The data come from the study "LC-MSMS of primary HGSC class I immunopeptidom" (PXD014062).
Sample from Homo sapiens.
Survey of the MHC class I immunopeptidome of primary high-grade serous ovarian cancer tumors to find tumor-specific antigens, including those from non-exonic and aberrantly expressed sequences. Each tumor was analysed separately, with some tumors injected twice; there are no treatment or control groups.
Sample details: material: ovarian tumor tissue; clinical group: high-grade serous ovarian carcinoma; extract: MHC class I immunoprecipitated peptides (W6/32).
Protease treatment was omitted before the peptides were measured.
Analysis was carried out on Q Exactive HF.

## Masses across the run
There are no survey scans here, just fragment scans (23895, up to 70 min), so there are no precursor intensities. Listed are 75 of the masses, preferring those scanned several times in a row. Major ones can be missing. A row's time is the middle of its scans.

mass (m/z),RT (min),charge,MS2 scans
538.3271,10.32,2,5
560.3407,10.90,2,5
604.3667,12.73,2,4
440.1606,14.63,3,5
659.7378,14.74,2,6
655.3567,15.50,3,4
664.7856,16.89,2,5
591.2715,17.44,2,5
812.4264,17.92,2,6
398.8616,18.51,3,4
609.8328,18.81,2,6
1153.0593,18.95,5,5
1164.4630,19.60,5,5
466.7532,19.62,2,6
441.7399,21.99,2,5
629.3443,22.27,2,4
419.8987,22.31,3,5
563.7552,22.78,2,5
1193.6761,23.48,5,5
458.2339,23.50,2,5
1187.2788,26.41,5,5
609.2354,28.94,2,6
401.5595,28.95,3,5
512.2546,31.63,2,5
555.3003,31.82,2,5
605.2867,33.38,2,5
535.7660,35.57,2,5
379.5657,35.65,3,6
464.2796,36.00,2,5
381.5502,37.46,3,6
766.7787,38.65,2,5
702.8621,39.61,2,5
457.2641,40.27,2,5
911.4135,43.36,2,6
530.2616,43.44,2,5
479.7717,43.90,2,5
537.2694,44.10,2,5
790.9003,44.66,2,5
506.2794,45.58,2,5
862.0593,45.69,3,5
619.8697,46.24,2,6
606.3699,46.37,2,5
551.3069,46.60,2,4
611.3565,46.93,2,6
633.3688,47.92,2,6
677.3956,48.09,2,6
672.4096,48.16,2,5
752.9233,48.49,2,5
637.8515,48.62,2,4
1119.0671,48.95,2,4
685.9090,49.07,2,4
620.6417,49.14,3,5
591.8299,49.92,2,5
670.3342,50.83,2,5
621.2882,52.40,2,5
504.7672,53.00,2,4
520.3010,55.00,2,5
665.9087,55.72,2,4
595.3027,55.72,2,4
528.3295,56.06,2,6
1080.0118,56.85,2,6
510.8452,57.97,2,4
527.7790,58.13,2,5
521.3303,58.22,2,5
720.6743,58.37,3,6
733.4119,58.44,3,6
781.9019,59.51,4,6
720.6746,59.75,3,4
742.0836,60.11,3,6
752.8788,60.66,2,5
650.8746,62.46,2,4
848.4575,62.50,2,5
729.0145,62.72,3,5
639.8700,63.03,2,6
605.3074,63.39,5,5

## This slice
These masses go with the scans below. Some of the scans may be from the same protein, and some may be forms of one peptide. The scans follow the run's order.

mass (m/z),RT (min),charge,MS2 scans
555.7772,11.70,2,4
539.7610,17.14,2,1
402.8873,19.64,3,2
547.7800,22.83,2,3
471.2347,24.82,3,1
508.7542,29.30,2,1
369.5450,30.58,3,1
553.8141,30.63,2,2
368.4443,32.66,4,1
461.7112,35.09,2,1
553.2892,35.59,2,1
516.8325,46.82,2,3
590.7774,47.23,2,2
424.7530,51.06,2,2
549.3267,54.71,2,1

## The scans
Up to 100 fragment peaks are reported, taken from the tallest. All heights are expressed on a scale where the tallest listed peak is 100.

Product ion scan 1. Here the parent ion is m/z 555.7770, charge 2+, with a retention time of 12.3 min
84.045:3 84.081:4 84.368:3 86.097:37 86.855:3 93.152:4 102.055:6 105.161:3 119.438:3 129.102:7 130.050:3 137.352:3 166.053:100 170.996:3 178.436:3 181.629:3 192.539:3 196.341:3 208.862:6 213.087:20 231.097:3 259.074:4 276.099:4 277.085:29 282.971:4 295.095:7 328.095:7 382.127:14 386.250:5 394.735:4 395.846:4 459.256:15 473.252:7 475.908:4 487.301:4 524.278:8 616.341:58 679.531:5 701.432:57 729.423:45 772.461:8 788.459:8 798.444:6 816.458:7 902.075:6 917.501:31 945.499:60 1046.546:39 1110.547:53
Fragment matches:
mz,ion
84.045,E-H2O immonium
84.081,K-NH3 immonium
86.097,L/I immonium
102.055,E immonium
166.053,y1
231.097,y2-CH4SO
277.085,y2-H2O
295.095,y2
382.127,y3
386.250,b3
473.252,b8++
487.301,b4
616.341,b5
701.432,a6
729.423,b6
788.459,a7
798.444,b7-H2O
816.458,b7
917.501,a8
945.499,b8
1110.547,prec
What it could be:
#1 RTKTEISEM(ox) (secure, 99%)
Protein: Keratin, type II cytoskeletal 8 (KRT8, P05787) (or a close relative)

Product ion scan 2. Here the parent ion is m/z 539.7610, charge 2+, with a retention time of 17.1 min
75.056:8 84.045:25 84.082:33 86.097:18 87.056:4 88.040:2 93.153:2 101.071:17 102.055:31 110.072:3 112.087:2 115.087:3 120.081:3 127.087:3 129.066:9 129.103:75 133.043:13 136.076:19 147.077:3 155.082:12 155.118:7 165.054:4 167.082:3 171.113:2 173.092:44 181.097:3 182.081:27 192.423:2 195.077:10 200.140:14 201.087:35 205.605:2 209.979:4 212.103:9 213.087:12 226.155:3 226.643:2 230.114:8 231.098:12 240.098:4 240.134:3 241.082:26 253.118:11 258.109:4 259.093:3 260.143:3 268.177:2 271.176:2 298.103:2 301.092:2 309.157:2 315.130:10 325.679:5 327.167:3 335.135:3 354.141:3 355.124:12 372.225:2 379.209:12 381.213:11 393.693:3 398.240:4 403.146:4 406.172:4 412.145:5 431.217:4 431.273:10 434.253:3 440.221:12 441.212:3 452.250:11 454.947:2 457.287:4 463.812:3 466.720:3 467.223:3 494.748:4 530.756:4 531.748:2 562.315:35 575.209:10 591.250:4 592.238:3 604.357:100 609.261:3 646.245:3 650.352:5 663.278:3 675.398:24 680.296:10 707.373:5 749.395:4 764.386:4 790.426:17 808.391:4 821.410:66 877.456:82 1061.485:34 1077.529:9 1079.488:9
Fragment matches:
mz,ion
84.045,E-H2O immonium
84.082,K-NH3 immonium
87.056,N immonium
101.071,a1
102.055,E immonium
136.076,Y immonium
182.081,y1
230.114,a2
240.098,b2-H2O
241.082,b2-NH3
253.118,y2
258.109,b2
271.176,int. AKA
325.679,y6++
327.167,int. GPTA
354.141,b3-H2O
355.124,b3-NH3
372.225,int. TAKA
381.213,y3
398.240,int. PTAK
412.145,b4-NH3
440.221,b9-H2O++
452.250,y4
467.223,y9-NH3++
530.756,prec-H2O++
609.261,b6-H2O
650.352,y6
680.296,b7-H2O
707.373,y7
808.391,b8-H2O
821.410,y8
What it could be:
#1 QENGPTAKAY (secure, 99%)
Protein: Protein phosphatase 1G (PPM1G, O15355)
Apparently also in the isolation window: AESDIMKRQ [z=2] - y1 147.077, b2 201.087, b4 403.146, y3 431.273, y4 562.315, y5 675.398, y6 790.426, y7 877.456

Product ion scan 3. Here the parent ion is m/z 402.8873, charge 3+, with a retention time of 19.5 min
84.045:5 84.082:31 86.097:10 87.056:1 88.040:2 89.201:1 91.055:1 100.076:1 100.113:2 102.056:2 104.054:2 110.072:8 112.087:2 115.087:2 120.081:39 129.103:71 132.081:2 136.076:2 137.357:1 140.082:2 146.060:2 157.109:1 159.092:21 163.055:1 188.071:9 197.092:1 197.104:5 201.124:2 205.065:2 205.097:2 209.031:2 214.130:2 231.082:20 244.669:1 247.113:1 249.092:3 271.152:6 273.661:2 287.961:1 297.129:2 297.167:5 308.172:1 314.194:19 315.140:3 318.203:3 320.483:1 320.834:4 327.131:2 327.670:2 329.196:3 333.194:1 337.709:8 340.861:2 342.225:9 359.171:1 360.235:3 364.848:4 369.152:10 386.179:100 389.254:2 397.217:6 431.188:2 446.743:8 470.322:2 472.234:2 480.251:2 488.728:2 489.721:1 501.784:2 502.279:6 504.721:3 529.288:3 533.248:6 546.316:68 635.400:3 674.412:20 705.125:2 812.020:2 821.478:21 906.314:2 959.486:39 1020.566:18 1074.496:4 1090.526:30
Fragment matches:
mz,ion
84.082,K-NH3 immonium
88.040,D immonium
112.087,R-NH3 immonium
120.081,F immonium
159.092,W immonium
197.104,b2-NH3
205.097,y1
214.130,b2
271.152,b3
273.661,y4++
329.196,y5-NH3++
333.194,y2
337.709,y5++
342.225,int. KGR
369.152,b4-NH3
386.179,b4
397.217,prec-NH3+++
470.322,int. KGRK
501.784,b9++
529.288,y4-NH3
533.248,b5
546.316,y4
674.412,y5
821.478,y6
What it could be:
#1 RGGDFKGRKW (secure, 99%)
Protein: Transmembrane protein 209 (TMEM209, Q96SK2)

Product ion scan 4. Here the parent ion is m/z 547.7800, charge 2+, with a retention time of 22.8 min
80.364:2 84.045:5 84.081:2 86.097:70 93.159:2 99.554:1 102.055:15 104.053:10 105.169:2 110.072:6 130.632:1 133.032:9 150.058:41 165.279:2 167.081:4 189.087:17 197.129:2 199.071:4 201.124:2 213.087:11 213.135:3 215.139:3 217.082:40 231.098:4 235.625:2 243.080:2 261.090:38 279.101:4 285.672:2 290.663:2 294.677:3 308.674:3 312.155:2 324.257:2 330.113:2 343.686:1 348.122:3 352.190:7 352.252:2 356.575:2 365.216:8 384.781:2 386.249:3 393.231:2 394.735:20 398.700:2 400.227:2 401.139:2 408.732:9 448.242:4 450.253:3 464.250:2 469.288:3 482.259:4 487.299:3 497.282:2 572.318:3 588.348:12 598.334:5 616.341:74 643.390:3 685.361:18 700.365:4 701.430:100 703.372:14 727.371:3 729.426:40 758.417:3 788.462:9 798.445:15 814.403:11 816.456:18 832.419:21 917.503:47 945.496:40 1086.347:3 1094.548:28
Against scan 1, this peptide measures about 15.99 Da lighter. Recurring here: that scan's b3, b4, b5, b6, b7 and b8. Moved by the same mass: that scan's y1 to 150.058, y2 to 279.101.
Fragment matches:
mz,ion
84.045,E-H2O immonium
84.081,K-NH3 immonium
86.097,L/I immonium
102.055,E immonium
104.053,M immonium
150.058,y1
189.087,int. SE-CO
199.071,int. SE-H2O
201.124,int. IS
213.087,int. TE-H2O
217.082,int. SE
231.098,int. TE
261.090,y2-H2O
279.101,y2
308.674,b5++
348.122,y3-H2O
365.216,b6++
386.249,b3
408.732,b7++
464.250,b8-H2O++
469.288,b4-H2O
487.299,b4
588.348,a5
598.334,b5-H2O
616.341,b5
701.430,a6
729.426,b6
788.462,a7
798.445,b7-H2O
816.456,b7
917.503,a8
945.496,b8
1094.548,prec
What it could be:
#1 RTKTEISEM (secure, 99%)
Protein: Keratin, type II cytoskeletal 8 (KRT8, P05787) (or a close relative)

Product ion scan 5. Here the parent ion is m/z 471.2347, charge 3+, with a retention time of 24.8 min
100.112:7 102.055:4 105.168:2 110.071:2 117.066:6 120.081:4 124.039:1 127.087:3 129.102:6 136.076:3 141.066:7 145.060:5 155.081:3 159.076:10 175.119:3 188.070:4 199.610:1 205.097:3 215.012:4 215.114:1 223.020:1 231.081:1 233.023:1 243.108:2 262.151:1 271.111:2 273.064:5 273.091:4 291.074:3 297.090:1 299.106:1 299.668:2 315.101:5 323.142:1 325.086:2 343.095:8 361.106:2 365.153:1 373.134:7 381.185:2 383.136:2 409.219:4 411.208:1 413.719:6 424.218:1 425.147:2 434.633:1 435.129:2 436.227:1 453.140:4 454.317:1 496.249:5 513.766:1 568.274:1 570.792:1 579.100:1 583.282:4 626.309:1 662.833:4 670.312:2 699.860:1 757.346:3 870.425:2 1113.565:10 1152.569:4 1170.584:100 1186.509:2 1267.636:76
Fragment matches:
mz,ion
117.066,a2
120.081,F immonium
127.087,int. GP-CO
145.060,b2
155.081,int. GP
175.119,y1
262.151,y2
409.219,y3
496.249,y4
513.766,y9++
583.282,y5
662.833,y13++
670.312,y6
757.346,y7
870.425,y8
1113.565,y10
1152.569,y11-H2O
1170.584,y11
1267.636,y12
What it could be:
#1 SGPGSRISSSSFSR (secure, 99%)
Protein: Keratin, type II cytoskeletal 8 (KRT8, P05787) (or a close relative)

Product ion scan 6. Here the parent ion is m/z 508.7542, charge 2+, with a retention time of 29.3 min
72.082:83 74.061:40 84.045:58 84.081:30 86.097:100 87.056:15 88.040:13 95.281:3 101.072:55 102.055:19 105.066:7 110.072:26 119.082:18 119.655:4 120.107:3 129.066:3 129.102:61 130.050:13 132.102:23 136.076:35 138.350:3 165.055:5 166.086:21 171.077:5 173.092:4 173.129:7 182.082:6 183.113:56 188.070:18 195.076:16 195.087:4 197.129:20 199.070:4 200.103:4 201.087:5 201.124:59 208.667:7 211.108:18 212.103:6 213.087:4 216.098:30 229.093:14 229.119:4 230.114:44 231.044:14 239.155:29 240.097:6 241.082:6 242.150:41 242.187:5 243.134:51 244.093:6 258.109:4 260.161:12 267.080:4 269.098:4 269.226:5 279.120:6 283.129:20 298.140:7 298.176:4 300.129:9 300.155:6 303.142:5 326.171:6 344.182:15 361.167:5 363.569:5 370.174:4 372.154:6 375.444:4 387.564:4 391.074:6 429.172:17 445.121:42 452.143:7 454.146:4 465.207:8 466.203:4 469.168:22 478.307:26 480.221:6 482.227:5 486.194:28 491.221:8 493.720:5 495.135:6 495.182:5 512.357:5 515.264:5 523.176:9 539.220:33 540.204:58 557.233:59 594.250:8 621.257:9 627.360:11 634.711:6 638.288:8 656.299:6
Fragment matches:
mz,ion
72.082,V immonium
74.061,T immonium
84.045,E-H2O immonium
86.097,L/I immonium
87.056,N immonium
101.072,a1
102.055,E immonium
132.102,y1
230.114,a2
240.097,b2-H2O
241.082,b2-NH3
242.150,y2-H2O
243.134,y2-NH3
258.109,b2
260.161,y2
300.129,int. NNA
344.182,y3-NH3
372.154,b3
429.172,int. ENNA
469.168,b4-NH3
486.194,b4
539.220,b5-H2O
540.204,b5-NH3
557.233,b5
638.288,b6-H2O
656.299,b6
What it could be:
#1 QENNAVTQI (secure, 99%)
Protein: LLGL scribble cell polarity complex component 2 (LLGL2, Q6P1M3)

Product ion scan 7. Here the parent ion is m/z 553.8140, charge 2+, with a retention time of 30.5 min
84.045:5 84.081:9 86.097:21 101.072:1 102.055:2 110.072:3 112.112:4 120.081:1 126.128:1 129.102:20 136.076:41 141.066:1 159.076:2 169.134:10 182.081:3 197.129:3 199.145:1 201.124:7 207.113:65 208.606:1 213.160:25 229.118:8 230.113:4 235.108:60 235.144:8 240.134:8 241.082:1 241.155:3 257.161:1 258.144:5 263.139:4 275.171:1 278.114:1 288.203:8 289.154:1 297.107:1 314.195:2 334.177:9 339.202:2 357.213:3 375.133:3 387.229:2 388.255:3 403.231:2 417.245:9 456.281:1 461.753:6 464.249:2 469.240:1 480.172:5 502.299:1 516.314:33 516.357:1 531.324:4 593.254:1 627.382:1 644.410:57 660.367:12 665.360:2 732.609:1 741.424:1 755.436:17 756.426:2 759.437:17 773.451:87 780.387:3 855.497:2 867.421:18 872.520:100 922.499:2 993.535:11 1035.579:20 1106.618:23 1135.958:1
Fragment matches:
mz,ion
84.045,E-H2O immonium
84.081,K-NH3 immonium
86.097,L/I immonium
102.055,E immonium
136.076,Y immonium
201.124,int. VE-CO
207.113,a2
229.118,int. VE
235.108,b2
235.144,int. YV-CO
240.134,int. EK-H2O
258.144,int. EK
263.139,int. YV
288.203,y2
314.195,y5-NH3++
334.177,b3
339.202,int. VEK-H2O
357.213,int. VEK
387.229,y6++
417.245,y3
456.281,int. VEKV
516.314,y4
627.382,y5-NH3
644.410,y5
755.436,y6-H2O
756.426,y6-NH3
773.451,y6
855.497,y7-NH3
872.520,y7
1035.579,y8
1106.618,prec
What it could be:
#1 AYVEKVERL (secure, 99%)
Protein: Angiomotin-like protein 2 (AMOTL2, Q9Y2J4)

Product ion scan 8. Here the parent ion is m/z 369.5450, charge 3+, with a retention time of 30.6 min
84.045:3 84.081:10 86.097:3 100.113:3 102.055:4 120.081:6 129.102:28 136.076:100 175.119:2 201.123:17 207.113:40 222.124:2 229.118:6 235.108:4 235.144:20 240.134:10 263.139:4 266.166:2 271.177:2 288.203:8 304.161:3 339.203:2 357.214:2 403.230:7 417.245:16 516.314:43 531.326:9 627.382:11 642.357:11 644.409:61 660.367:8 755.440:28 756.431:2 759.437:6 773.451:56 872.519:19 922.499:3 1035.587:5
Same neutral mass as scan 7, in a different charge state and at about the same time. The peaks in common include scan 7's b2, y2, y3, y4, y5, y6, y7 and y8.
Fragment matches:
mz,ion
84.045,E-H2O immonium
84.081,K-NH3 immonium
86.097,L/I immonium
102.055,E immonium
136.076,Y immonium
201.123,int. VE-CO
207.113,a2
229.118,int. VE
235.108,b2
235.144,int. YV-CO
263.139,int. YV
271.177,y2-NH3
288.203,y2
339.203,int. VEK-H2O
357.214,int. VEK
417.245,y3
516.314,y4
627.382,y5-NH3
644.409,y5
755.440,y6-H2O
756.431,y6-NH3
773.451,y6
872.519,y7
1035.587,y8
What it could be:
#1 AYVEKVERL (secure, 99%)
Protein: Angiomotin-like protein 2 (AMOTL2, Q9Y2J4)

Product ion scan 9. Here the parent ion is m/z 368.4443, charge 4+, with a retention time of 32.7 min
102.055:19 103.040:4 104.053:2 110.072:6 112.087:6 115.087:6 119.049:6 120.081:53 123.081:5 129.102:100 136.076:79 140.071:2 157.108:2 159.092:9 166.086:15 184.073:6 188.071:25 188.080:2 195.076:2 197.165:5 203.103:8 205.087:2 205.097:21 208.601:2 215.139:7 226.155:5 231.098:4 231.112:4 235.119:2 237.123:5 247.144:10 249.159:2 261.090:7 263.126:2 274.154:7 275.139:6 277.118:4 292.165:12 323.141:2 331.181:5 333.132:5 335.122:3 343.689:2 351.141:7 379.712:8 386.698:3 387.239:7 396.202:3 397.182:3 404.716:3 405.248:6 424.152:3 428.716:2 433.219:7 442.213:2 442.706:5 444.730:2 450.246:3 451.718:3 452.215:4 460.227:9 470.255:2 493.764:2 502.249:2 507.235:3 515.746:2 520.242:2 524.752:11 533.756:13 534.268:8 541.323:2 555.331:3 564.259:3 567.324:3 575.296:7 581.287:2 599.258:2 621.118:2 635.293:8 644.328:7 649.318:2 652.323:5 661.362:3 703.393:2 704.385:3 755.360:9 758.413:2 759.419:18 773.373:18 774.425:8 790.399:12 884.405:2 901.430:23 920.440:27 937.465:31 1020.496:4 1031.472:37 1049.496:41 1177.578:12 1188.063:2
Fragment matches:
mz,ion
102.055,E immonium
104.053,M immonium
112.087,R-NH3 immonium
120.081,F immonium
136.076,Y immonium
166.086,y1
274.154,b2-H2O
275.139,b2-NH3
277.118,y2-NH3
292.165,b2
387.239,b3-H2O
396.202,y6-NH3++
404.716,y6++
405.248,b3
433.219,y3-NH3
450.246,y3
460.227,y7-H2O++
524.752,y8-H2O++
533.756,y8++
564.259,y4-NH3
581.287,y4
635.293,y5-NH3
644.328,b10-H2O++
652.323,y5
920.440,y7-NH3
937.465,y7
What it could be:
#1 KYLEERAMRQF (secure, 99%)
Protein: Angiomotin-like protein 2 (AMOTL2, Q9Y2J4)

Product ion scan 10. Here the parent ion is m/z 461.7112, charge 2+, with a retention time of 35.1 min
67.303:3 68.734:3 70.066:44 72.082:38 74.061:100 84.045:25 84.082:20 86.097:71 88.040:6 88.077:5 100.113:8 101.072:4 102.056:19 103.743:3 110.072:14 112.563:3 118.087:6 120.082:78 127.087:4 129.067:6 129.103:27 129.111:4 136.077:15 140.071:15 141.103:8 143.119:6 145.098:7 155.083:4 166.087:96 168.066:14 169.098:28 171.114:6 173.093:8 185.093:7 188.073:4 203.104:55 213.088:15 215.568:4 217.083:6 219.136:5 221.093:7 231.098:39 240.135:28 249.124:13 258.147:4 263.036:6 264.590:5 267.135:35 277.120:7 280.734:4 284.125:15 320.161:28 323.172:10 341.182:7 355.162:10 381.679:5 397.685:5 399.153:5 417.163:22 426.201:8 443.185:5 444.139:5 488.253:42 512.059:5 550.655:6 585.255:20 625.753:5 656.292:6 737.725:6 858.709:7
Fragment matches:
mz,ion
70.066,P immonium
74.061,a1
84.045,E-H2O immonium
88.040,D immonium
102.056,E immonium
120.082,F immonium
141.103,int. PA-CO
145.098,int. AT-CO
155.083,int. AT-H2O
166.087,y1
169.098,int. PA
173.093,int. AT
203.104,a2
213.088,b2-H2O
231.098,b2
240.135,int. PAA
249.124,y2-H2O
267.135,y2
284.125,b3-H2O
320.161,y3-H2O
341.182,int. PAAT
355.162,int. ADPA
399.153,b4-H2O
417.163,b4
488.253,y5-H2O
585.255,b6
656.292,b7
What it could be:
#1 TEADPAATF (secure, 99%)
Protein: LLGL scribble cell polarity complex component 2 (LLGL2, Q6P1M3)

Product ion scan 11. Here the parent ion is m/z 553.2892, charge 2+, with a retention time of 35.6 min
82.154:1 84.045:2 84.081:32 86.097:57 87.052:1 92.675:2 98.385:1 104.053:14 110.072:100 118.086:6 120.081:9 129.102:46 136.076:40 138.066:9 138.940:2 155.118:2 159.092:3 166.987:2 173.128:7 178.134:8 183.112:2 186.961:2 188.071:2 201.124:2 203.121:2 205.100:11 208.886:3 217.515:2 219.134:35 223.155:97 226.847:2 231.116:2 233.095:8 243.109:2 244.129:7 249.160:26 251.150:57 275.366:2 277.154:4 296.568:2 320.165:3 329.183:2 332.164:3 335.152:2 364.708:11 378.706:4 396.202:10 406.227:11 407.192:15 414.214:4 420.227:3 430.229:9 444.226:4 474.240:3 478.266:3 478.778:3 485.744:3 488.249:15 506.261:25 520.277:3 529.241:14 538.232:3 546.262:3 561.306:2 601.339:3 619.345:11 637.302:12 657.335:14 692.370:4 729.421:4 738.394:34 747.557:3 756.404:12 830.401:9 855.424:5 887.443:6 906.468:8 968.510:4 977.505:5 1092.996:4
Fragment matches:
mz,ion
84.081,K-NH3 immonium
86.097,L/I immonium
104.053,M immonium
110.072,H immonium
118.086,y1
136.076,Y immonium
201.124,y2-H2O
203.121,int. VM-CO
205.100,int. MT-CO
219.134,y2
223.155,a2
231.116,int. VM
233.095,int. MT
244.129,int. DK
249.160,int. IY-CO
251.150,b2
277.154,int. IY
320.165,b5-H2O++
332.164,y3-H2O
378.706,b6++
396.202,b3-H2O
407.192,int. YDK
414.214,b3
444.226,b7++
474.240,int. DKVM
485.744,b8-H2O++
506.261,int. YDKV
520.277,int. IYDK
529.241,b4
657.335,b5
692.370,y6
738.394,b6-H2O
756.404,b6
855.424,y7
887.443,b7
968.510,y8
What it could be:
#1 HIYDKVMTV (secure, 99%)
Protein: von Willebrand factor A domain-containing protein 2 (VWA2, Q5GFL6)

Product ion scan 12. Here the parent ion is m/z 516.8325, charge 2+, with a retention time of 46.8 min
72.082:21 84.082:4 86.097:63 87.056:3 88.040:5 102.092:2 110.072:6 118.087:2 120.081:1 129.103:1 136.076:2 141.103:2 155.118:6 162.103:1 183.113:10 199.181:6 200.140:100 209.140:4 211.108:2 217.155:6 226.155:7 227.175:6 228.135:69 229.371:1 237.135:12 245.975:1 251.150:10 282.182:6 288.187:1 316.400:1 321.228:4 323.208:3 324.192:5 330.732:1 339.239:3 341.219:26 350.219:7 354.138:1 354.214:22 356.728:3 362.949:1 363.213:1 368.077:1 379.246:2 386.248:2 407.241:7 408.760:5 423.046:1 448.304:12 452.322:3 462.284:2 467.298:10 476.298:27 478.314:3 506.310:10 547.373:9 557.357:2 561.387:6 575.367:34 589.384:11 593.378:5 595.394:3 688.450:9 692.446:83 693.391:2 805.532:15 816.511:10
Fragment matches:
mz,ion
72.082,V immonium
84.082,K-NH3 immonium
86.097,L/I immonium
87.056,a1
110.072,H immonium
118.087,y1
199.181,int. LL-CO
200.140,a2
209.140,int. HV-CO
211.108,b2-NH3
217.155,y2
226.155,int. PK
227.175,int. LL
228.135,b2
237.135,int. HV
251.150,int. LH
323.208,b3-H2O
324.192,b3-NH3
339.239,int. LPK
341.219,b3
350.219,int. LHV
354.214,y3
379.246,int. KLH
408.760,b7++
452.322,int. LLPK
467.298,y4
476.298,int. PKLH
478.314,int. KLHV
575.367,int. PKLHV
595.394,y5
692.446,y6
805.532,y7
816.511,b7
What it could be:
#1 NLLPKLHVV (secure, 99%)
Protein: Chloride intracellular channel protein 5 (CLIC5, Q9NZA1)

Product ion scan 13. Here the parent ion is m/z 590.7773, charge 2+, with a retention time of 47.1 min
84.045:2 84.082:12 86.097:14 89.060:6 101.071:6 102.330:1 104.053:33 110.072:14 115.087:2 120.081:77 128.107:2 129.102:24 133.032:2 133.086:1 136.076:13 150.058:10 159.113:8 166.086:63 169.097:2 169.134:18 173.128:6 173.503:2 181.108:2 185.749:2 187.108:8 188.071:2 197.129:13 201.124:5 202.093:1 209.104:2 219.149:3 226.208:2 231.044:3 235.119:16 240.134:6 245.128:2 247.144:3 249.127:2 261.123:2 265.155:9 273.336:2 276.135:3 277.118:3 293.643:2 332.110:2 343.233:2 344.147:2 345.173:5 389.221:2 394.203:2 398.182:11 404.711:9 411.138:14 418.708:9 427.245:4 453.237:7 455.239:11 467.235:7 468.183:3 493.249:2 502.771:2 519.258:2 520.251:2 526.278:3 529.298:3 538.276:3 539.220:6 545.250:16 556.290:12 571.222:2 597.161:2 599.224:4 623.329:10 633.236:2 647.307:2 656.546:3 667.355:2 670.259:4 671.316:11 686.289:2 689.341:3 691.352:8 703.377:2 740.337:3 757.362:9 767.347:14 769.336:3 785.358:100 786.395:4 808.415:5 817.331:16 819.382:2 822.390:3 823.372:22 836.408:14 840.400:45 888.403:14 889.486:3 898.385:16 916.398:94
Fragment matches:
mz,ion
104.053,M immonium
110.072,H immonium
120.081,F immonium
166.086,y1
181.108,int. AH-CO
209.104,int. AH
219.149,a2
247.144,b2
265.155,y2
427.245,a4
455.239,b4
468.183,int. HTDN
538.276,b5-H2O
556.290,b5
671.316,b6
757.362,a7
767.347,b7-H2O
785.358,b7
888.403,a8
898.385,b8-H2O
916.398,b8
What it could be:
#1 VFAHTDNMVF (secure, 99%)
Protein: N-acetyllactosaminide beta-1,3-N-acetylglucosaminyltransferase 3 (B3GNT3, Q9Y2A9)

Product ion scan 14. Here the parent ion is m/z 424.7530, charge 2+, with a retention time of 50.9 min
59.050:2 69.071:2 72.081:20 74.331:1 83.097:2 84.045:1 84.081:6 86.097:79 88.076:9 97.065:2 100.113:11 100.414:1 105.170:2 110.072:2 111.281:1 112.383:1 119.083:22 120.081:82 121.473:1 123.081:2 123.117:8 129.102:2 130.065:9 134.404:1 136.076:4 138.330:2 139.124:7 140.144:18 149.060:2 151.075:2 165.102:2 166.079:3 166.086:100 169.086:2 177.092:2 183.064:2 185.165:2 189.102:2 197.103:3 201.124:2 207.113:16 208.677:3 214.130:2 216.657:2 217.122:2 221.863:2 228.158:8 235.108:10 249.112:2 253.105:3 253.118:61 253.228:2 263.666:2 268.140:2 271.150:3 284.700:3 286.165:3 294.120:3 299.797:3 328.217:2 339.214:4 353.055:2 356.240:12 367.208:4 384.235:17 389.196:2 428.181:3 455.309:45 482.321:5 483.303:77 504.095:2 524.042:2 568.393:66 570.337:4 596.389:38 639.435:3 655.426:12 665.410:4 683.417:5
Fragment matches:
mz,ion
72.081,V immonium
86.097,L/I immonium
120.081,F immonium
166.086,y1
197.103,b2-NH3
201.124,int. IS
214.130,b2
235.108,y2-H2O
253.118,y2
271.150,b3
356.240,a4
367.208,b4-NH3
384.235,b4
455.309,a5
483.303,b5
568.393,a6
596.389,b6
655.426,a7
665.410,b7-H2O
683.417,b7
What it could be:
#1 GRGIVISF (probable, 95%)
Protein: Peroxisomal bifunctional enzyme (EHHADH, Q08426)

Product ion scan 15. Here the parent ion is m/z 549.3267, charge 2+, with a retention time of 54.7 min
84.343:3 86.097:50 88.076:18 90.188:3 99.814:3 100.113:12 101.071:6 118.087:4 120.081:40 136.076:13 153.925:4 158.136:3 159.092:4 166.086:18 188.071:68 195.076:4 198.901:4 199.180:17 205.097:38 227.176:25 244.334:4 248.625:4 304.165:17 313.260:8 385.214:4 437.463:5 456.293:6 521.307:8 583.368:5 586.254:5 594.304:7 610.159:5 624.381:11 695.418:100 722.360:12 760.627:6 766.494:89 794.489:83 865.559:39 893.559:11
Fragment matches:
mz,ion
86.097,L/I immonium
159.092,W immonium
205.097,y1
304.165,y2
456.293,b4
624.381,b6
695.418,b7
766.494,a8
794.489,b8
865.559,a9
893.559,b9
What it could be:
#1 RSLVPAAVVW (secure, 99%)
Protein: Mitochondrial fission process protein 1 (MTFP1, Q9UDX5)

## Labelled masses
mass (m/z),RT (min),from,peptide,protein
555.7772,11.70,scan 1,RTKTEISEM(ox),KRT8 (or a close relative)
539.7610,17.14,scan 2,QENGPTAKAY,PPM1G
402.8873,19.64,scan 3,RGGDFKGRKW,TMEM209
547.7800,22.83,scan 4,RTKTEISEM,KRT8 (or a close relative)
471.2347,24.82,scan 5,SGPGSRISSSSFSR,KRT8 (or a close relative)
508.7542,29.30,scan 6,QENNAVTQI,LLGL2
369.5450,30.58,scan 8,AYVEKVERL,AMOTL2
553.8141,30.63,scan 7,AYVEKVERL,AMOTL2
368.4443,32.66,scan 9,KYLEERAMRQF,AMOTL2
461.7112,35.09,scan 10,TEADPAATF,LLGL2
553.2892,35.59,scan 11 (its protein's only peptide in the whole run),HIYDKVMTV,VWA2 (rests on one peptide)
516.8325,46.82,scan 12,NLLPKLHVV,CLIC5
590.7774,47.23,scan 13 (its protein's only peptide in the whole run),VFAHTDNMVF,B3GNT3 (rests on one peptide)
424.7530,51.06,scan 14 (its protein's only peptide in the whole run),GRGIVISF,EHHADH (rests on one peptide)
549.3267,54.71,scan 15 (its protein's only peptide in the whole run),RSLVPAAVVW,MTFP1 (rests on one peptide)

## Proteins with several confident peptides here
- Scans 1, 4 and 5: 2 peptides of Keratin, type II cytoskeletal 8 (KRT8, P05787). These scans cover residues 27-40 and 302-310 of its 483 residues.
- Scans 6 and 10: 2 peptides of LLGL scribble cell polarity complex component 2 (LLGL2, Q6P1M3). These scans cover residues 71-79 and 339-347 of its 1020 residues.
- Scans 7, 8 and 9: 2 peptides of Angiomotin-like protein 2 (AMOTL2, Q9Y2J4). These scans cover residues 481-489 and 572-582 of its 779 residues.